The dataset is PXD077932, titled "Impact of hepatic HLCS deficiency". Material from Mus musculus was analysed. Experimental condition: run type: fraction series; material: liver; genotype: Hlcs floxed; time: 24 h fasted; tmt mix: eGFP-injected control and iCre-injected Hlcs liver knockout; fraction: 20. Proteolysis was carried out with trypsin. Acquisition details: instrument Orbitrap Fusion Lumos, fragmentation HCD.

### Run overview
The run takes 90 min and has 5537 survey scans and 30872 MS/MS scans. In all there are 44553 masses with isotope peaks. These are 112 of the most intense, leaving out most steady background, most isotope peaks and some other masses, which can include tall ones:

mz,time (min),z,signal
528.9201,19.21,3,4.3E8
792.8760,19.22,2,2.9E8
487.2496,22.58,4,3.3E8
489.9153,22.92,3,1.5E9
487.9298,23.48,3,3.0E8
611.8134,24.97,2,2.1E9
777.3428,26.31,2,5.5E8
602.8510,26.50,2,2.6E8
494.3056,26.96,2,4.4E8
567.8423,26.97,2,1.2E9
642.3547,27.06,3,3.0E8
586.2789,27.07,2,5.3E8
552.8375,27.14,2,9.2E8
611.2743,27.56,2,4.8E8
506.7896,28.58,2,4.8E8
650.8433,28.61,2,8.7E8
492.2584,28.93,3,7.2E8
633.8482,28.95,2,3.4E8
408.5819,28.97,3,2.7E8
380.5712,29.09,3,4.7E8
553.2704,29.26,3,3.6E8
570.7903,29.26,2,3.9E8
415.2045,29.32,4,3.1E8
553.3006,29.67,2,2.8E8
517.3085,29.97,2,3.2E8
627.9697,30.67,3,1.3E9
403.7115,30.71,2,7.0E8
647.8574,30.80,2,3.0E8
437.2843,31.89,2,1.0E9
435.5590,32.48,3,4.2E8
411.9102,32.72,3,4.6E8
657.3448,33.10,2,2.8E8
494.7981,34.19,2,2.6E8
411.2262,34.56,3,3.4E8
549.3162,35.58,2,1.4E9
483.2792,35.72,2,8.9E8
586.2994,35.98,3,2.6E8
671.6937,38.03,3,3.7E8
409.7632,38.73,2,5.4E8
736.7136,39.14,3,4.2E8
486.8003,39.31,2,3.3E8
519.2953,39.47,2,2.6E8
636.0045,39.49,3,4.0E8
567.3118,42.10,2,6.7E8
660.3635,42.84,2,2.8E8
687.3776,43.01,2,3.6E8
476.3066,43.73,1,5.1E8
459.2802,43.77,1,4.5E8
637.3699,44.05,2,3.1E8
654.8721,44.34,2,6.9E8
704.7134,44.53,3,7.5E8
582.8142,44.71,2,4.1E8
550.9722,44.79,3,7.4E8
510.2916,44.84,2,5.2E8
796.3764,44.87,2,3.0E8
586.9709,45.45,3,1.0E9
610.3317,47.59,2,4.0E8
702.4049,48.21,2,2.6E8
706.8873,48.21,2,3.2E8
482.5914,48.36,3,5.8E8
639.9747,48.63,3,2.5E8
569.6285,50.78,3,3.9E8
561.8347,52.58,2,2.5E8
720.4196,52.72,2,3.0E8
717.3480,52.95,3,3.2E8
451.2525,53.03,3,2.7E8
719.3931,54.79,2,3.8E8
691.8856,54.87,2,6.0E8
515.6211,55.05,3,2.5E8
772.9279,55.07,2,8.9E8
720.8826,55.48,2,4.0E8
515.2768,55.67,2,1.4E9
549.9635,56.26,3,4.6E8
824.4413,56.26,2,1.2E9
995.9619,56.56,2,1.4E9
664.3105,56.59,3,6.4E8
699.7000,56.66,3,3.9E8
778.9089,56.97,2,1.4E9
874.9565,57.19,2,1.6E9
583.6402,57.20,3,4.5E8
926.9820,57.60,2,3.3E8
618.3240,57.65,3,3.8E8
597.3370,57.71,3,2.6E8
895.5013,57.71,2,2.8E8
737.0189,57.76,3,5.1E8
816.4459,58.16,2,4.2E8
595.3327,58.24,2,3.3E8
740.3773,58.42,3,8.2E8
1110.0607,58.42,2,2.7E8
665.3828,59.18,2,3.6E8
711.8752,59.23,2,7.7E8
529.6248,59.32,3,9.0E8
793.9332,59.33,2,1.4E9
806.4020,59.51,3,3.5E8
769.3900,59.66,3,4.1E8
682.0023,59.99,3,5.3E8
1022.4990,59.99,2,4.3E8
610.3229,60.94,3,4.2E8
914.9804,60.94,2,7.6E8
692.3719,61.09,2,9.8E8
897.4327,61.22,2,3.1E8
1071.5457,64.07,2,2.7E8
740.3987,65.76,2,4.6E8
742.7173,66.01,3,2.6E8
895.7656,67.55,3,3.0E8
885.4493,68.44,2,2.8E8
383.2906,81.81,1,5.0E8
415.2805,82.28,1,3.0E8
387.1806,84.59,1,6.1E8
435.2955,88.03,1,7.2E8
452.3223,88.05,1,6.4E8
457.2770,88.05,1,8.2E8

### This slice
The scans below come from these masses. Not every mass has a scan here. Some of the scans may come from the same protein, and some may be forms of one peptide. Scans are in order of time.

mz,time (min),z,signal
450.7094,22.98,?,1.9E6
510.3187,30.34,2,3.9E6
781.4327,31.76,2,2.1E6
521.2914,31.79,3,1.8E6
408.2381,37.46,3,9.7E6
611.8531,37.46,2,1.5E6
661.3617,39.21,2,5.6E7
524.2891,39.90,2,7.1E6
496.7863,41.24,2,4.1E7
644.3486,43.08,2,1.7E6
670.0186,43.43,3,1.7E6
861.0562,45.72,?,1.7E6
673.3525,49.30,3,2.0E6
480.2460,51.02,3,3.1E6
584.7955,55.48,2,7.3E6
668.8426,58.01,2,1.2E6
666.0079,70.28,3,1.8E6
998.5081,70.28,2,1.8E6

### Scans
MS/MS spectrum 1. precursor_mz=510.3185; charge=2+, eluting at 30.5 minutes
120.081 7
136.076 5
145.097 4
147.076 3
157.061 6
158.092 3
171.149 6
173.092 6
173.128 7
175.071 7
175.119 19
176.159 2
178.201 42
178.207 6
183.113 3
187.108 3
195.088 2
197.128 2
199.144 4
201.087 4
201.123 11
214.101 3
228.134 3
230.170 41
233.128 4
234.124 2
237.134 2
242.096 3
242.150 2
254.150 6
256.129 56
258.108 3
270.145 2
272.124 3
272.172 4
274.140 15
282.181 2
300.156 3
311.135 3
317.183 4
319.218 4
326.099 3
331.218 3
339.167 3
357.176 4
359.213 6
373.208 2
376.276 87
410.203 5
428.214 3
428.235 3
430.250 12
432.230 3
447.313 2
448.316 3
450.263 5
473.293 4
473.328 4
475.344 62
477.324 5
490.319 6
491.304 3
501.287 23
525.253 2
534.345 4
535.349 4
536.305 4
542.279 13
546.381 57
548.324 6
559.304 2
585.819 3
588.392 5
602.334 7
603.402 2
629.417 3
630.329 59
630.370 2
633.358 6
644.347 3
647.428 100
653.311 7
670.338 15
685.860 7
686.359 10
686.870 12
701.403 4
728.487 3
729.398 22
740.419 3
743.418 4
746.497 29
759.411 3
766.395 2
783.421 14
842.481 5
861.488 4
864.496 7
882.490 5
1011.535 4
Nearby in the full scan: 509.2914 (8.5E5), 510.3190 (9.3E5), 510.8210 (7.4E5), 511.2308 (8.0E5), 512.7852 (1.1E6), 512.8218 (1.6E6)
Ions assigned: 376.276 -> y1 +K[TMT6plex], 475.344 -> y2 +V, 546.381 -> y3 +A, 647.428 -> y4 +T, 746.497 -> y5 +V, 175.071 -> b2 +SS, 274.140 -> b3 +V, 373.208 -> b4 +V, 629.417 -> y4-H2O, 728.487 -> y5-H2O, 157.061 -> b2-H2O, 256.129 -> b3-H2O, 147.076 -> a2, 145.097 -> internal-TA-CO, 171.149 -> internal-VV-CO, 173.092 -> internal-TA, 173.128 -> internal-VT-CO, 183.113 -> internal-VT-H2O, 187.108 -> internal-SV, 199.144 -> internal-VV, 201.123 -> internal-VT, 230.170 -> tag ion
What it could be:
  SSVVTAVK[TMT6plex], 99%

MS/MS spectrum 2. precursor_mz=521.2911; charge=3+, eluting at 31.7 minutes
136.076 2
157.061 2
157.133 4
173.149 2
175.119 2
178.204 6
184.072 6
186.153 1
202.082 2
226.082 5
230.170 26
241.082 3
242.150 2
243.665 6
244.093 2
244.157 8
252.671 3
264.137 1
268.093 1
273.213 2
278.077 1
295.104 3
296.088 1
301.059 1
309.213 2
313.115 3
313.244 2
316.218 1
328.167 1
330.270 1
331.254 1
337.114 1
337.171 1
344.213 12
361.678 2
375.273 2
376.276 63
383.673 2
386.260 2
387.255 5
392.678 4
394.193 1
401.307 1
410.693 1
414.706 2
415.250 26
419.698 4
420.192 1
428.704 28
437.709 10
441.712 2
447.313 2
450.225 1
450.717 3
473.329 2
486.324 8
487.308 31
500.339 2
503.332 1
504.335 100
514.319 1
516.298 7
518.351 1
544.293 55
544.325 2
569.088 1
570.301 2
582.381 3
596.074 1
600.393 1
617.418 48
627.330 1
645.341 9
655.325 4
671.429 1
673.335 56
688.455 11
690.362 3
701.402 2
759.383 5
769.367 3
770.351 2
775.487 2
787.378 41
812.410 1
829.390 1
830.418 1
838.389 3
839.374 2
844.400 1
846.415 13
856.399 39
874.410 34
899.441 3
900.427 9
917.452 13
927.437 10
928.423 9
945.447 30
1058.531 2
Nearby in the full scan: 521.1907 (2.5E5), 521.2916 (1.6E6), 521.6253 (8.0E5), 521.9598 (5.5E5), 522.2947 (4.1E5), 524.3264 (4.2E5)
Ions assigned: 376.276 -> y1 +K[TMT6plex], 504.335 -> y2 +Q, 252.671 -> y2²⁺, 617.418 -> y3 +I, 309.213 -> y3²⁺, 688.455 -> y4 +A, 775.487 -> y5 +S, 344.213 -> b1 +[TMT6plex]-N, 415.250 -> b2 +A, 544.293 -> b3 +E, 673.335 -> b4 +E, 787.378 -> b5 +N, 874.410 -> b6 +S, 945.447 -> b7 +A, 1058.531 -> b8 +I, 486.324 -> y2-H2O, 487.308 -> y2-NH3, 244.157 -> y2-NH3²⁺, 600.393 -> y3-NH3, 671.429 -> y4-NH3, 655.325 -> b4-H2O, 769.367 -> b5-H2O, 770.351 -> b5-NH3, 856.399 -> b6-H2O, 927.437 -> b7-H2O, 928.423 -> b7-NH3, 316.218 -> a1, 387.255 -> a2, 516.298 -> a3, 645.341 -> a4, 759.383 -> a5, 846.415 -> a6, 917.452 -> a7, 184.072 -> internal-NS-H2O, 202.082 -> internal-NS, 226.082 -> internal-EN-H2O, 242.150 -> internal-IQ, 244.093 -> internal-EN, 230.170 -> tag ion
What it could be:
  [TMT6plex]-NAEENSAIQK[TMT6plex], 99%

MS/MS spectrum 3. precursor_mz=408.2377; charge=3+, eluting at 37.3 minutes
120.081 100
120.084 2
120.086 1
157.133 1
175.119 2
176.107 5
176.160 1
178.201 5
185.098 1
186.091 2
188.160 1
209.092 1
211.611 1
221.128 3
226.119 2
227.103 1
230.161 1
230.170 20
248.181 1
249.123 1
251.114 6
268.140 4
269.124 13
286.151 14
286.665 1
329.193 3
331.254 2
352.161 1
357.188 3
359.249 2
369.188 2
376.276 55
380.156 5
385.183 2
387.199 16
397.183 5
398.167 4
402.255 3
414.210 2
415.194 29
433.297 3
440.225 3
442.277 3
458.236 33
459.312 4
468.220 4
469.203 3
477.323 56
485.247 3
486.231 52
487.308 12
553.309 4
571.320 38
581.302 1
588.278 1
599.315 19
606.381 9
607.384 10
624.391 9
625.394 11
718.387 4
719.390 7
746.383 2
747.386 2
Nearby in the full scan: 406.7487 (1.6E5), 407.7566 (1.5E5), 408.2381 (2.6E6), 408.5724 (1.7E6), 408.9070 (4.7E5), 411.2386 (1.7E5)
Ions assigned: 376.276 -> y1 +K[TMT6plex], 477.323 -> y2 +T, 624.391 -> y3 +F, 286.151 -> b2 +ER, 415.194 -> b3 +E, 486.231 -> b4 +A, 599.315 -> b5 +I, 746.383 -> b6 +F, 359.249 -> y1-NH3, 459.312 -> y2-H2O, 230.161 -> y2-H2O²⁺, 606.381 -> y3-H2O, 268.140 -> b2-H2O, 269.124 -> b2-NH3, 397.183 -> b3-H2O, 398.167 -> b3-NH3, 468.220 -> b4-H2O, 469.203 -> b4-NH3, 581.302 -> b5-H2O, 387.199 -> a3, 458.236 -> a4, 571.320 -> a5, 718.387 -> a6, 221.128 -> internal-FT-CO, 249.123 -> internal-FT, 357.188 -> internal-REA, 120.081 -> Imm-F, 230.170 -> tag ion
What it could be:
  EREAIFTK[TMT6plex], 99%

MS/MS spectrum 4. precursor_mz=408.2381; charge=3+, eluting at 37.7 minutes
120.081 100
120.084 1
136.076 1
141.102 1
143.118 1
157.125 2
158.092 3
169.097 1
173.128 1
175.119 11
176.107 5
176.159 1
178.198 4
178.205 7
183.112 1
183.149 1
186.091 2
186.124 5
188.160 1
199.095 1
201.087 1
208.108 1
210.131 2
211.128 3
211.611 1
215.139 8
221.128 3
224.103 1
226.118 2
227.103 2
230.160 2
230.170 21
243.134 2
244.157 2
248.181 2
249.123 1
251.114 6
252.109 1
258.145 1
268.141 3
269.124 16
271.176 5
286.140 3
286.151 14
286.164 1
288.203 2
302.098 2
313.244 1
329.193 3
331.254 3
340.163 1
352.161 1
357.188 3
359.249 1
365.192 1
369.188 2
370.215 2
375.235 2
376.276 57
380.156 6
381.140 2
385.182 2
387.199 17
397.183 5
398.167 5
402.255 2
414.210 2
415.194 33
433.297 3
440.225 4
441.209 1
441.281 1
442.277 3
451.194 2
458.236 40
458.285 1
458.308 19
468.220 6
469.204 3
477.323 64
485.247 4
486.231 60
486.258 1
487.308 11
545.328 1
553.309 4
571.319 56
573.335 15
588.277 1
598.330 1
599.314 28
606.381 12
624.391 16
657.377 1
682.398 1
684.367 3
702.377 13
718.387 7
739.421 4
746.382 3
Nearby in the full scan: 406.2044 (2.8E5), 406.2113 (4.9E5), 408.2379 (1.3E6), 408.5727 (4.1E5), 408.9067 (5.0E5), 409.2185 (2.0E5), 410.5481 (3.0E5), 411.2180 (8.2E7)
Same precursor as scan 3 and at about the same time. Recurring here: that scan's b2, b3, b4, b5, b6, y1, y2 and y3.
Ions assigned: 376.276 -> y1 +K[TMT6plex], 477.323 -> y2 +T, 624.391 -> y3 +F, 286.151 -> b2 +ER, 415.194 -> b3 +E, 486.231 -> b4 +A, 599.314 -> b5 +I, 746.382 -> b6 +F, 359.249 -> y1-NH3, 230.160 -> y2-H2O²⁺, 606.381 -> y3-H2O, 268.141 -> b2-H2O, 269.124 -> b2-NH3, 397.183 -> b3-H2O, 398.167 -> b3-NH3, 199.095 -> b3-H2O²⁺, 468.220 -> b4-H2O, 469.204 -> b4-NH3, 387.199 -> a3, 458.236 -> a4, 571.319 -> a5, 718.387 -> a6, 201.087 -> internal-EA, 221.128 -> internal-FT-CO, 249.123 -> internal-FT, 357.188 -> internal-REA, 120.081 -> Imm-F, 230.170 -> tag ion
What it could be:
  EREAIFTK[TMT6plex], 99%

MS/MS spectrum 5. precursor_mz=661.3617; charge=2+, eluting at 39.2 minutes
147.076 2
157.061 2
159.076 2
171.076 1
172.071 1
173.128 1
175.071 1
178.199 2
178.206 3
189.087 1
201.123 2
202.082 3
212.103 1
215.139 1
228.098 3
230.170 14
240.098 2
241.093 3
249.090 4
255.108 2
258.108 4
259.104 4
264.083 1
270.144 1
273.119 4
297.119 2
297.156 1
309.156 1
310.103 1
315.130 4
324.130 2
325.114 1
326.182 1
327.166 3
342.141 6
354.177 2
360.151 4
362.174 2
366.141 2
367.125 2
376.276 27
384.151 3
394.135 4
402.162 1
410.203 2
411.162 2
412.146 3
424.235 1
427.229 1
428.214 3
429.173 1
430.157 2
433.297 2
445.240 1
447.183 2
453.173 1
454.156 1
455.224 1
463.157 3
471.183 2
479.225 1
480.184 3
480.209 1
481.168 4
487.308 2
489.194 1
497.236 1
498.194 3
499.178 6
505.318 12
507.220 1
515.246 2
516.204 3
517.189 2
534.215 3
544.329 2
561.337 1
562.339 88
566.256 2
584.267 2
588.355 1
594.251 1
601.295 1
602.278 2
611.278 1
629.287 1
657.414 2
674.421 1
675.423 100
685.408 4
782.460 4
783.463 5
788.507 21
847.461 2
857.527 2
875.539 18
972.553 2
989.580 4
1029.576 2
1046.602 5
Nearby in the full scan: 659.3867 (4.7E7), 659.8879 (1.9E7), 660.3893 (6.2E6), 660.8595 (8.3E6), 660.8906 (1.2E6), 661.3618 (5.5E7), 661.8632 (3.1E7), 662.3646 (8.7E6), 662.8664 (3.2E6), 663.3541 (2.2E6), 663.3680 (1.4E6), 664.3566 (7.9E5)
Ions assigned: 376.276 -> y1 +K[TMT6plex], 505.318 -> y2 +E, 562.339 -> y3 +G, 675.423 -> y4 +L, 788.507 -> y5 +I, 875.539 -> y6 +S, 989.580 -> y7 +N, 1046.602 -> y8 +G, 175.071 -> b2 +SS, 447.183 -> b5 +TGN, 534.215 -> b6 +S, 487.308 -> y2-H2O, 544.329 -> y3-H2O, 657.414 -> y4-H2O, 857.527 -> y6-H2O, 972.553 -> y7-NH3, 1029.576 -> y8-NH3, 157.061 -> b2-H2O, 258.108 -> b3-H2O, 315.130 -> b4-H2O, 429.173 -> b5-H2O, 430.157 -> b5-NH3, 516.204 -> b6-H2O, 517.189 -> b6-NH3, 629.287 -> b7-H2O, 147.076 -> a2, 159.076 -> internal-TG, 171.076 -> internal-ST-H2O, 172.071 -> internal-GN, 173.128 -> internal-SI-CO, 189.087 -> internal-ST, 201.123 -> internal-SI, 202.082 -> internal-NS, 241.093 -> internal-GNS-H2O, 255.108 -> internal-TGN-H2O, 259.104 -> internal-GNS, 273.119 -> internal-TGN, 360.151 -> internal-STGN, 230.170 -> tag ion
What it could be:
  SSTGNSILGEK[TMT6plex], 99%

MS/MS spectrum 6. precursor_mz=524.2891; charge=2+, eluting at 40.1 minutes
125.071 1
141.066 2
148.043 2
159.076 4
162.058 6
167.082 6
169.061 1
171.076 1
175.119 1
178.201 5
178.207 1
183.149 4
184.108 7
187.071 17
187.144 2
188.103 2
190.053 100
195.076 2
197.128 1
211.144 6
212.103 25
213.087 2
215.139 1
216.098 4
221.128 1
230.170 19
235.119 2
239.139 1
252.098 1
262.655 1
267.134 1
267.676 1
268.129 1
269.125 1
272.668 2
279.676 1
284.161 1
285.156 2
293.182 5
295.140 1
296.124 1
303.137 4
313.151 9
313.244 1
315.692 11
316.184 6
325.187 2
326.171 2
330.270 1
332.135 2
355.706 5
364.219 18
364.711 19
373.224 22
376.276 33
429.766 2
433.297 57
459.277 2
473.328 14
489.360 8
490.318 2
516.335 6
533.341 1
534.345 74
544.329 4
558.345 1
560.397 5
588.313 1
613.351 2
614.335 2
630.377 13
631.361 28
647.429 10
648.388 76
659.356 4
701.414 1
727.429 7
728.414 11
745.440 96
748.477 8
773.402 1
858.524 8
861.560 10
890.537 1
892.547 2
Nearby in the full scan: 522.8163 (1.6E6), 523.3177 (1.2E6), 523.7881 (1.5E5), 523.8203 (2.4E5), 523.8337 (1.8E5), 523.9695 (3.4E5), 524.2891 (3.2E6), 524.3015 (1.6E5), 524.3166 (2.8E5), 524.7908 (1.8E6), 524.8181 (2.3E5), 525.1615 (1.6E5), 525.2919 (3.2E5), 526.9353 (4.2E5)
Ions assigned: 376.276 -> y1 +K[TMT6plex], 433.297 -> y2 +G, 534.345 -> y3 +T, 648.388 -> y4 +N, 745.440 -> y5 +P, 373.224 -> y5²⁺, 858.524 -> y6 +L, 429.766 -> y6²⁺, 190.053 -> b1 +[Acetyl]-M[Oxidation], 303.137 -> b2 +L, 516.335 -> y3-H2O, 630.377 -> y4-H2O, 631.361 -> y4-NH3, 315.692 -> y4-H2O²⁺, 316.184 -> y4-NH3²⁺, 727.429 -> y5-H2O, 728.414 -> y5-NH3, 364.219 -> y5-H2O²⁺, 364.711 -> y5-NH3²⁺, 239.139 -> b2-CH4SO, 162.058 -> a1, 141.066 -> internal-TG-H2O, 159.076 -> internal-TG, 183.149 -> internal-LP-CO, 184.108 -> internal-PN-CO, 188.103 -> internal-NT-CO, 211.144 -> internal-LP, 212.103 -> internal-PN, 216.098 -> internal-NT, 295.140 -> internal-PNT-H2O, 313.151 -> internal-PNT, 325.187 -> internal-LPN, 230.170 -> tag ion
What it could be:
  [Acetyl]-M[Oxidation]LPNTGK[TMT6plex], 99%

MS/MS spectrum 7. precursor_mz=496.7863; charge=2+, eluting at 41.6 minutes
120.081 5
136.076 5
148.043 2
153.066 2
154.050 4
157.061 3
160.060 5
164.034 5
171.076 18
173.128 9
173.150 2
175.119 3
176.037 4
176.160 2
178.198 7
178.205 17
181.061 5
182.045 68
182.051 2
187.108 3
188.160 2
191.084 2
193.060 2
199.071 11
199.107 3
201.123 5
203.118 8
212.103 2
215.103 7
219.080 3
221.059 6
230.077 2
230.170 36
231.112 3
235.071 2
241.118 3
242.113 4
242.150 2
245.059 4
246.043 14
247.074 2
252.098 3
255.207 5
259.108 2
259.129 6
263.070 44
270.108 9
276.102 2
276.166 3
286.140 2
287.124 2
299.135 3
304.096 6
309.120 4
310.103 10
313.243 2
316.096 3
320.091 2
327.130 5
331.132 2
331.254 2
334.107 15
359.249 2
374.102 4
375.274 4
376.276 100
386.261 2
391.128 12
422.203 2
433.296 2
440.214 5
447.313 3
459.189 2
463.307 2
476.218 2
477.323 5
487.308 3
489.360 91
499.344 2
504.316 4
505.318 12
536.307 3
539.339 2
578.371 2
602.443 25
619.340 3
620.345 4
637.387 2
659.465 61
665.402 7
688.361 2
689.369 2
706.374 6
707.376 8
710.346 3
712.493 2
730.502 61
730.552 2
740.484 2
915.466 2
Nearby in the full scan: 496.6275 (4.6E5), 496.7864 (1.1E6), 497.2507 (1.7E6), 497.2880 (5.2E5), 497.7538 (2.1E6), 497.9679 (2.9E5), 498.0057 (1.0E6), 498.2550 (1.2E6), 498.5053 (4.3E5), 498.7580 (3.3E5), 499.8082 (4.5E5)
Ions assigned: 376.276 -> y1 +K[TMT6plex], 489.360 -> y2 +L, 602.443 -> y3 +L, 659.465 -> y4 +G, 334.107 -> b3 +[Acetyl]-M[Oxidation]SG, 391.128 -> b4 +G, 359.249 -> y1-NH3, 270.108 -> b3-CH4SO, 316.096 -> b3-H2O, 327.130 -> b4-CH4SO, 440.214 -> b5-CH4SO, 230.170 -> tag ion
What it could be:
  [Acetyl]-M[Oxidation]SGGLLK[TMT6plex], 90%

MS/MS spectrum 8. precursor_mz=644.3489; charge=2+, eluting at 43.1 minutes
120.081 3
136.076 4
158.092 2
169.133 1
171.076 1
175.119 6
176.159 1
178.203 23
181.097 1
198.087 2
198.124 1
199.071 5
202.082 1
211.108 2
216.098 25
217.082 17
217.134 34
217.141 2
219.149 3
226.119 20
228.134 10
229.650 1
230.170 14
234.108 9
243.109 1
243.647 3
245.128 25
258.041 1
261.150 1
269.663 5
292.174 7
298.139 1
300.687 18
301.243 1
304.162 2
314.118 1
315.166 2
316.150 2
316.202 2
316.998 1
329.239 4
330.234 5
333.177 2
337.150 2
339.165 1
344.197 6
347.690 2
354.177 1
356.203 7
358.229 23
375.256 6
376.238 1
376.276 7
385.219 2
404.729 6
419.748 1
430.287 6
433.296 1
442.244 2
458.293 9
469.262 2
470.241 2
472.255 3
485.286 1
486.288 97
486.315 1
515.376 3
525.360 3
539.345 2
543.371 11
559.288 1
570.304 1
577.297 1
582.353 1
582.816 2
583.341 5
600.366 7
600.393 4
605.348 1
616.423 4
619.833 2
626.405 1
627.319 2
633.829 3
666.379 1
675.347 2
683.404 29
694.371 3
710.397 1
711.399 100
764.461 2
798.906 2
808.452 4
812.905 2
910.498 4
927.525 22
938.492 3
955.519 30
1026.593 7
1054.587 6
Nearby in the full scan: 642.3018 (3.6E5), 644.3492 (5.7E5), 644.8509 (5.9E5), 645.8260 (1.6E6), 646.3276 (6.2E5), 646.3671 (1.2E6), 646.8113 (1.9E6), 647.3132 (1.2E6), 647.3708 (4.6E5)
Ions assigned: 234.108 -> y2 +QS, 333.177 -> y3 +V, 577.297 -> y5 +PF, 358.229 -> b1 +[TMT6plex]-Q, 486.288 -> b2 +Q, 583.341 -> b3 +P, 711.399 -> b4 +Q, 808.452 -> b5 +P, 955.519 -> b6 +F, 1054.587 -> b7 +V, 216.098 -> y2-H2O, 217.082 -> y2-NH3, 315.166 -> y3-H2O, 316.150 -> y3-NH3, 559.288 -> y5-H2O, 469.262 -> b2-NH3, 694.371 -> b4-NH3, 938.492 -> b6-NH3, 330.234 -> a1, 458.293 -> a2, 683.404 -> a4, 927.525 -> a6, 1026.593 -> a7, 198.124 -> internal-QP-CO, 217.134 -> internal-PF-CO, 226.119 -> internal-QP, 228.134 -> internal-VQ, 245.128 -> internal-PF, 344.197 -> internal-PFV, 354.177 -> internal-QPQ, 470.241 -> internal-PQPF, 472.255 -> internal-QPFV, 120.081 -> Imm-F, 230.170 -> tag ion
What it could be:
  [TMT6plex]-QQPQPFVQS, 99%

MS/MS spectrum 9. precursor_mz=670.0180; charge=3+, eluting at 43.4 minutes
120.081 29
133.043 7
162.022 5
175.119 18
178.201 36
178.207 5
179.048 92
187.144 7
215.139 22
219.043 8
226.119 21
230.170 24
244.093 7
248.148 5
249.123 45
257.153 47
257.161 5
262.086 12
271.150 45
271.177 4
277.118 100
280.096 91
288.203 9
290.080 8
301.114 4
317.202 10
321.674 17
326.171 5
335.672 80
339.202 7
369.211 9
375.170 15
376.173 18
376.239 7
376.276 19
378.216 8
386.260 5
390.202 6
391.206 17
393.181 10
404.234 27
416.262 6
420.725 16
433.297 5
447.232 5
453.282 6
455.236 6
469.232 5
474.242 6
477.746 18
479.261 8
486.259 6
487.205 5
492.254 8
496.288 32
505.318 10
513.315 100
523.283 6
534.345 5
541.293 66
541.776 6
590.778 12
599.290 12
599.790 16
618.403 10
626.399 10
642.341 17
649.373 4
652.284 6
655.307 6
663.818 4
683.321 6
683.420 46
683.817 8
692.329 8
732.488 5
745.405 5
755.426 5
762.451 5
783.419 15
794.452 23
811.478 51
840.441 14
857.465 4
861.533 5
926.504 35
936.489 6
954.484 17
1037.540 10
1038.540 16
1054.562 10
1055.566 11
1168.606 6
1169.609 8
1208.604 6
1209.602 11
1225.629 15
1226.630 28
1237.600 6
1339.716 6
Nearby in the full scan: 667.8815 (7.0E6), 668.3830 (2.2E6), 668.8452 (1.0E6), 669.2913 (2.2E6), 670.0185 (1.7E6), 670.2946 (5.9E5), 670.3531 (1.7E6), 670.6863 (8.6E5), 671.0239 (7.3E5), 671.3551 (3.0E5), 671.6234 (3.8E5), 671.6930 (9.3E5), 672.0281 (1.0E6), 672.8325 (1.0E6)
Ions assigned: 175.119 -> y1 +R, 288.203 -> y2 +L, 416.262 -> y3 +Q, 513.315 -> y4 +P, 257.161 -> y4²⁺, 626.399 -> y5 +I, 683.420 -> y6 +G, 811.478 -> y7 +Q, 926.504 -> y8 +D, 1054.562 -> y9 +Q, 1168.606 -> y10 +N, 1225.629 -> y11 +G, 317.202 -> b1 +[TMT6plex]-S, 404.234 -> b2 +S, 541.293 -> b3 +H, 271.150 -> b3²⁺, 335.672 -> b4²⁺ +E, 783.419 -> b5 +L, 840.441 -> b6 +G, 420.725 -> b6²⁺, 954.484 -> b7 +N, 477.746 -> b7²⁺, 541.776 -> b8²⁺ +Q, 599.290 -> b9²⁺ +D, 271.177 -> y2-NH3, 496.288 -> y4-NH3, 794.452 -> y7-NH3, 1037.540 -> y9-NH3, 1208.604 -> y11-NH3, 523.283 -> b3-H2O, 469.232 -> b7-NH3²⁺, 590.778 -> b9-NH3²⁺, 683.321 -> b11-NH3²⁺, 376.239 -> a2, 755.426 -> a5, 226.119 -> internal-PQ, 244.093 -> internal-QD, 301.114 -> internal-DQG, 339.202 -> internal-IPQ, 230.170 -> tag ion, 599.790 -> b9²⁺ isotope, 683.817 -> b11-NH3²⁺ isotope, 1055.566 -> y9 isotope
What it could be:
  [TMT6plex]-SSHELGNQDQGIPQLR, 99%

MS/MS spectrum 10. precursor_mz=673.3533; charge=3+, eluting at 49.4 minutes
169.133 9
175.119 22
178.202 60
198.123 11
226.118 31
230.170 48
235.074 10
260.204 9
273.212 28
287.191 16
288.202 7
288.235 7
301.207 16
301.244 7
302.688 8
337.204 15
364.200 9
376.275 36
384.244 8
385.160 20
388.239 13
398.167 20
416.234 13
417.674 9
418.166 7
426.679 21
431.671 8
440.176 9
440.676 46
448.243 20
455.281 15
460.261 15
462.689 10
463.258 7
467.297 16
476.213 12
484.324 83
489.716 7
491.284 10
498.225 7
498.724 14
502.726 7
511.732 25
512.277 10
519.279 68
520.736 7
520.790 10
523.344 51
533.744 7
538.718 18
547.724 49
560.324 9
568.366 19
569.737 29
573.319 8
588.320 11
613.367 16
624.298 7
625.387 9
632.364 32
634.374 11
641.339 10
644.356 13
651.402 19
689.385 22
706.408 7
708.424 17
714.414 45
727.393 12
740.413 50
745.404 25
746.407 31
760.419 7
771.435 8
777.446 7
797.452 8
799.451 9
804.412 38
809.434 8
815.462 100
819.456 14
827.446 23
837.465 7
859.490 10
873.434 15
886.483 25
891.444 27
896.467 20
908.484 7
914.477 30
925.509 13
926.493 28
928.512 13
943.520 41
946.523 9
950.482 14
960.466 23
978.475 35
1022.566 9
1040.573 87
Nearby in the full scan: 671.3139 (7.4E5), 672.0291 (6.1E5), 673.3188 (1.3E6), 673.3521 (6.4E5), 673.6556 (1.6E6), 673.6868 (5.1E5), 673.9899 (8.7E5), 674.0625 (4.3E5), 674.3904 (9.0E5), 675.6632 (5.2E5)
Ions assigned: 175.119 -> y1 +R, 288.202 -> y2 +L, 484.324 -> y4 +PV, 613.367 -> y5 +E, 714.414 -> y6 +T, 815.462 -> y7 +T, 943.520 -> y8 +Q, 1040.573 -> y9 +P, 520.790 -> y9²⁺, 301.207 -> b1 +[TMT6plex]-A, 448.243 -> b2 +M[Oxidation], 519.279 -> b3 +A, 632.364 -> b4 +L, 689.385 -> b5 +G, 804.412 -> b6 +D, 891.444 -> b7 +S, 978.475 -> b8 +S, 467.297 -> y4-NH3, 797.452 -> y7-H2O, 925.509 -> y8-H2O, 926.493 -> y8-NH3, 463.258 -> y8-H2O²⁺, 1022.566 -> y9-H2O, 512.277 -> y9-NH3²⁺, 384.244 -> b2-CH4SO, 455.281 -> b3-CH4SO, 568.366 -> b4-CH4SO, 625.387 -> b5-CH4SO, 740.413 -> b6-CH4SO, 827.446 -> b7-CH4SO, 873.434 -> b7-H2O, 914.477 -> b8-CH4SO, 960.466 -> b8-H2O, 273.212 -> a1, 491.284 -> a3, 950.482 -> a8, 198.123 -> internal-PQ-CO, 226.118 -> internal-PQ, 230.170 -> tag ion
What it could be:
  [TMT6plex]-AM[Oxidation]ALGDSSPQTTEPVLR, 99%

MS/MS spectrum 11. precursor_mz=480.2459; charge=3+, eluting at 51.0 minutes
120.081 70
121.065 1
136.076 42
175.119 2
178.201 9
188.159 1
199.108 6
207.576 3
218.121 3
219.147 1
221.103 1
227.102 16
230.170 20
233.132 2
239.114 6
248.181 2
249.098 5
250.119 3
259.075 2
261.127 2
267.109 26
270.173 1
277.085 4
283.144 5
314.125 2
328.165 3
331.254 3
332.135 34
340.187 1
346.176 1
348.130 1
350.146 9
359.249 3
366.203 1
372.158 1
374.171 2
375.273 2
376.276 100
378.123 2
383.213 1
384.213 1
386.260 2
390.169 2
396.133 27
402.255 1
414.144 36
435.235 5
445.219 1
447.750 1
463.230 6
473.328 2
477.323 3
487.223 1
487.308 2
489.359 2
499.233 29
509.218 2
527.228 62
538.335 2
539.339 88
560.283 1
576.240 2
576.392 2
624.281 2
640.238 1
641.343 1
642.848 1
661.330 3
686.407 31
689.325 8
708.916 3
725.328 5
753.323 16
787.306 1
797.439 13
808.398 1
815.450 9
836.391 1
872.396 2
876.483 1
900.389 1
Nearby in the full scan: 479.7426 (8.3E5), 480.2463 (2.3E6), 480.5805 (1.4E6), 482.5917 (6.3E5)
Ions assigned: 376.276 -> y1 +K[TMT6plex], 539.339 -> y2 +Y, 270.173 -> y2²⁺, 686.407 -> y3 +F, 815.450 -> y4 +E, 267.109 -> b2 +HE, 414.144 -> b3 +M[Oxidation], 207.576 -> b3²⁺, 527.228 -> b4 +L, 624.281 -> b5 +P, 753.323 -> b6 +E, 900.389 -> b7 +F, 359.249 -> y1-NH3, 797.439 -> y4-H2O, 447.750 -> y5-H2O²⁺, 249.098 -> b2-H2O, 350.146 -> b3-CH4SO, 396.133 -> b3-H2O, 463.230 -> b4-CH4SO, 509.218 -> b4-H2O, 560.283 -> b5-CH4SO, 689.325 -> b6-CH4SO, 836.391 -> b7-CH4SO, 239.114 -> a2, 499.233 -> a4, 725.328 -> a6, 872.396 -> a7, 199.108 -> internal-PE-CO, 227.102 -> internal-PE, 233.132 -> internal-M[Oxidation]L-CO, 259.075 -> internal-EM[Oxidation]-H2O, 261.127 -> internal-M[Oxidation]L, 277.085 -> internal-EM[Oxidation], 340.187 -> internal-LPE, 372.158 -> internal-EM[Oxidation]L-H2O, 374.171 -> internal-PEF, 390.169 -> internal-EM[Oxidation]L, 487.223 -> internal-EM[Oxidation]LP, 120.081 -> Imm-F, 136.076 -> Imm-Y, 230.170 -> tag ion
What it could be:
  HEM[Oxidation]LPEFYK[TMT6plex], 99%

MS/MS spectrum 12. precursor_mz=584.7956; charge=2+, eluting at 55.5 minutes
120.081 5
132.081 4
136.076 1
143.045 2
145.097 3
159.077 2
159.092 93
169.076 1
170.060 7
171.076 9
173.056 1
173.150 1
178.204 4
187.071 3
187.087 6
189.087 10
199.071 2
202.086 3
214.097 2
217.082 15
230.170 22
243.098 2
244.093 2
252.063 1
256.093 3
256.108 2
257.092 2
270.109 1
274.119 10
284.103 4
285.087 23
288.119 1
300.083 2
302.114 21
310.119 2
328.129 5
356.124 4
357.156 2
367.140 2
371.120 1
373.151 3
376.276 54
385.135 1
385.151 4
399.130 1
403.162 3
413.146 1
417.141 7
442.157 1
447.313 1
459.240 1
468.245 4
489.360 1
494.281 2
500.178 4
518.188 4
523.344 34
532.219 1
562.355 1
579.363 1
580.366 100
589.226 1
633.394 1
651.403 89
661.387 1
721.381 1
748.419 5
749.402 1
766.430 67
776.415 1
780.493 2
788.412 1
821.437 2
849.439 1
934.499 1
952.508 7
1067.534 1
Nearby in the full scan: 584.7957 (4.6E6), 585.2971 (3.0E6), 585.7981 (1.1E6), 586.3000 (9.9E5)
Ions assigned: 376.276 -> y1 +K[TMT6plex], 523.344 -> y2 +F, 580.366 -> y3 +G, 651.403 -> y4 +A, 766.430 -> y5 +D, 952.508 -> y6 +W, 1067.534 -> y7 +D, 217.082 -> b2 +TD, 403.162 -> b3 +W, 518.188 -> b4 +D, 589.226 -> b5 +A, 562.355 -> y3-H2O, 633.394 -> y4-H2O, 748.419 -> y5-H2O, 749.402 -> y5-NH3, 934.499 -> y6-H2O, 468.245 -> y6-NH3²⁺, 199.071 -> b2-H2O, 385.151 -> b3-H2O, 500.178 -> b4-H2O, 189.087 -> a2, 159.077 -> internal-DA-CO, 187.071 -> internal-DA, 244.093 -> internal-DAG, 274.119 -> internal-DW-CO, 302.114 -> internal-DW, 373.151 -> internal-WDA, 417.141 -> internal-DWD, 120.081 -> Imm-F, 159.092 -> Imm-W, 230.170 -> tag ion
What it could be:
  TDWDAGFK[TMT6plex], 99%

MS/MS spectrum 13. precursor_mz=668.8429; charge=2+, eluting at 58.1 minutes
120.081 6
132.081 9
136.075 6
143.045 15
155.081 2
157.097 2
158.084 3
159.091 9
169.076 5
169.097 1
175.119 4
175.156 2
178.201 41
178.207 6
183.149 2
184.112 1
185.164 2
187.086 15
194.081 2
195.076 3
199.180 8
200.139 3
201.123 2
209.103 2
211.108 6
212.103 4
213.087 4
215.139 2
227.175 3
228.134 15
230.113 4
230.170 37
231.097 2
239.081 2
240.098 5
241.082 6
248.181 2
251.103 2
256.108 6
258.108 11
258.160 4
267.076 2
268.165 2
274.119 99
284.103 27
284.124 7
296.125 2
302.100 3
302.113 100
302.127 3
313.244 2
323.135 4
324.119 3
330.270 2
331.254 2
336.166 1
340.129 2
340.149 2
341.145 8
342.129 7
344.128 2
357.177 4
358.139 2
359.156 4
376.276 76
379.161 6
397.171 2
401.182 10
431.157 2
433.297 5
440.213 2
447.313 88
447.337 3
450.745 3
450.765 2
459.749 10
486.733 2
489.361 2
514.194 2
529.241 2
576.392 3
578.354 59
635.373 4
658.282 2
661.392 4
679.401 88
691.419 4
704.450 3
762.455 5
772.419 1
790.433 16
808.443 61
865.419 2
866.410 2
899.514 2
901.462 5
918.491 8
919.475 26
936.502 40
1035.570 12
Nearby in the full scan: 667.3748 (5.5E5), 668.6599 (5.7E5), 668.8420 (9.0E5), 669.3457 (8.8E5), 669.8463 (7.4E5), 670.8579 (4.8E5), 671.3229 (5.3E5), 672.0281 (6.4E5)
Ions assigned: 376.276 -> y1 +K[TMT6plex], 447.313 -> y2 +A, 578.354 -> y3 +M, 679.401 -> y4 +T, 808.443 -> y5 +E, 936.502 -> y6 +Q, 1035.570 -> y7 +V, 302.113 -> b2 +DW, 401.182 -> b3 +V, 529.241 -> b4 +Q, 658.282 -> b5 +E, 661.392 -> y4-H2O, 790.433 -> y5-H2O, 918.491 -> y6-H2O, 919.475 -> y6-NH3, 459.749 -> y6-H2O²⁺, 284.103 -> b2-H2O, 274.119 -> a2, 200.139 -> internal-VQ-CO, 213.087 -> internal-ET-H2O, 228.134 -> internal-VQ, 230.113 -> internal-QE-CO, 231.097 -> internal-ET, 240.098 -> internal-QE-H2O, 258.108 -> internal-QE, 341.145 -> internal-QET-H2O, 357.177 -> internal-VQE, 359.156 -> internal-QET, 159.091 -> Imm-W, 230.170 -> tag ion
What it could be:
  DWVQETMAK[TMT6plex], 99%

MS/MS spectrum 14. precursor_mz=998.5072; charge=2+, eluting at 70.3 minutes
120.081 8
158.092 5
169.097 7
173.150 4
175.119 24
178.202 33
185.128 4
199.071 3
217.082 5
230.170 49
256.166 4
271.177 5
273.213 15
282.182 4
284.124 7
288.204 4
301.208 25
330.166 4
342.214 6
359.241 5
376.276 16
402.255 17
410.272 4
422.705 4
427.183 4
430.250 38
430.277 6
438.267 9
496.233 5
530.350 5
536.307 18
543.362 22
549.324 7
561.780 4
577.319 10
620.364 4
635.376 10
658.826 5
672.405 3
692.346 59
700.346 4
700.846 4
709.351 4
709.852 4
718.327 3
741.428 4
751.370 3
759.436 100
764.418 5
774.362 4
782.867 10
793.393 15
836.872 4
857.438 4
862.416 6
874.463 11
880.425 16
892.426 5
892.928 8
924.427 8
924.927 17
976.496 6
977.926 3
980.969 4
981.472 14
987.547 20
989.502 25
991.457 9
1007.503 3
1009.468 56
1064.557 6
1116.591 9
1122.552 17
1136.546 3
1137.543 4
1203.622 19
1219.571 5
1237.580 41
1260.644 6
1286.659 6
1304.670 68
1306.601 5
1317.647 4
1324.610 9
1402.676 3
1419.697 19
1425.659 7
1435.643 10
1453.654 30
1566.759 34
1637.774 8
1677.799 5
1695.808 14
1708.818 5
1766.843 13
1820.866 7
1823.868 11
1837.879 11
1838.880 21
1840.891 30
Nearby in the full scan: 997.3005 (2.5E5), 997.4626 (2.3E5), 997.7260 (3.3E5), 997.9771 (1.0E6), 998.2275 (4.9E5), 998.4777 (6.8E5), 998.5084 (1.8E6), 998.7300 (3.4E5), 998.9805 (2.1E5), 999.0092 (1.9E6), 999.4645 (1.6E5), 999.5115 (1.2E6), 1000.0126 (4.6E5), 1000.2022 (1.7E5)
Ions assigned: 175.119 -> y1 +R, 288.204 -> y2 +L, 359.241 -> y3 +A, 430.277 -> y4 +A, 543.362 -> y5 +I, 672.405 -> y6 +E, 759.436 -> y7 +S, 874.463 -> y8 +D, 987.547 -> y9 +I, 1116.591 -> y10 +E, 1203.622 -> y11 +S, 1304.670 -> y12 +T, 1419.697 -> y13 +D, 1695.808 -> y15 +EF, 301.208 -> b1 +[TMT6plex]-A, 430.250 -> b2 +E, 577.319 -> b3 +F, 692.346 -> b4 +D, 793.393 -> b5 +T, 880.425 -> b6 +S, 1009.468 -> b7 +E, 1122.552 -> b8 +I, 1237.580 -> b9 +D, 1324.610 -> b10 +S, 1453.654 -> b11 +E, 1637.774 -> b13 +IA, 1708.818 -> b14 +A, 158.092 -> y1-NH3, 271.177 -> y2-NH3, 342.214 -> y3-NH3, 741.428 -> y7-H2O, 857.438 -> y8-NH3, 1286.659 -> y12-H2O, 1402.676 -> y13-NH3, 1677.799 -> y15-H2O, 862.416 -> b6-H2O, 991.457 -> b7-H2O, 1219.571 -> b9-H2O, 1306.601 -> b10-H2O, 1435.643 -> b11-H2O, 273.213 -> a1, 402.255 -> a2, 549.324 -> a3, 981.472 -> a7, 1425.659 -> a11, 989.502 -> prec-H2O²⁺, 185.128 -> internal-IA, 199.071 -> internal-DT-H2O, 217.082 -> internal-DT, 256.166 -> internal-IAA, 330.166 -> internal-SEI, 120.081 -> Imm-F, 230.170 -> tag ion
What it could be:
  [TMT6plex]-AEFDTSEIDSEIAALR, 99%

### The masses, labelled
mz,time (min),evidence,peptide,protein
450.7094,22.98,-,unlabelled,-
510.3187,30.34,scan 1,SSVVTAVK[TMT6plex],Cand1
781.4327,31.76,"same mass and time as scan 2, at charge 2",[TMT6plex]-NAEENSAIQK[TMT6plex],Mbl2
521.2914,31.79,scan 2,[TMT6plex]-NAEENSAIQK[TMT6plex],Mbl2
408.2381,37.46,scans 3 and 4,EREAIFTK[TMT6plex],Gimap4
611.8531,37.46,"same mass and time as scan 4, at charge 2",EREAIFTK[TMT6plex],Gimap4
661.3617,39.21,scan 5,SSTGNSILGEK[TMT6plex],Gimap4
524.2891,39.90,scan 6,[Acetyl]-M[Oxidation]LPNTGK[TMT6plex],Hsdl2
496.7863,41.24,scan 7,[Acetyl]-M[Oxidation]SGGLLK[TMT6plex],Ncbp2
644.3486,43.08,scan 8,[TMT6plex]-QQPQPFVQS,Hsdl2
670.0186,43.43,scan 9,[TMT6plex]-SSHELGNQDQGIPQLR,Gimap4
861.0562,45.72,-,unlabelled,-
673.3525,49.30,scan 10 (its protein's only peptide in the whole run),[TMT6plex]-AM[Oxidation]ALGDSSPQTTEPVLR,Zbp1 (rests on one peptide)
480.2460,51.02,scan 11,HEM[Oxidation]LPEFYK[TMT6plex],Cand1
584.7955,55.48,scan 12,TDWDAGFK[TMT6plex],Ncbp2
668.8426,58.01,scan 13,DWVQETMAK[TMT6plex],Hp
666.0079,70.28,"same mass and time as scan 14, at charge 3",[TMT6plex]-AEFDTSEIDSEIAALR,Mbl2
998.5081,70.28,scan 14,[TMT6plex]-AEFDTSEIDSEIAALR,Mbl2

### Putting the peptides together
- Scans 1 and 11: 2 peptides of Cullin-associated NEDD8-dissociated protein 1 (Cand1, Q6ZQ38). These scans cover residues 365-373 and 983-990 of its 1230 residues.
- Scans 2 and 14: 2 peptides of Mannose-binding protein C (Mbl2, P41317). These scans cover residues 97-112 and 163-172 of its 244 residues.
- Scans 3, 4, 5 and 9: 3 peptides of GTPase IMAP family member 4 (Gimap4, Q99JY3). These scans cover residues 17-32, 44-54 and 285-292 of its 328 residues.
- Scans 6 and 8: 2 peptides of Hydroxysteroid dehydrogenase-like protein 2 (Hsdl2, Q2TPA8). These scans cover residues 1-7 and 363-371 of its 490 residues.
- Scans 7 and 12: 2 peptides of Nuclear cap-binding protein subunit 2 (Ncbp2, Q9CQ49). These scans cover residues 1-7 and 113-120 of its 156 residues.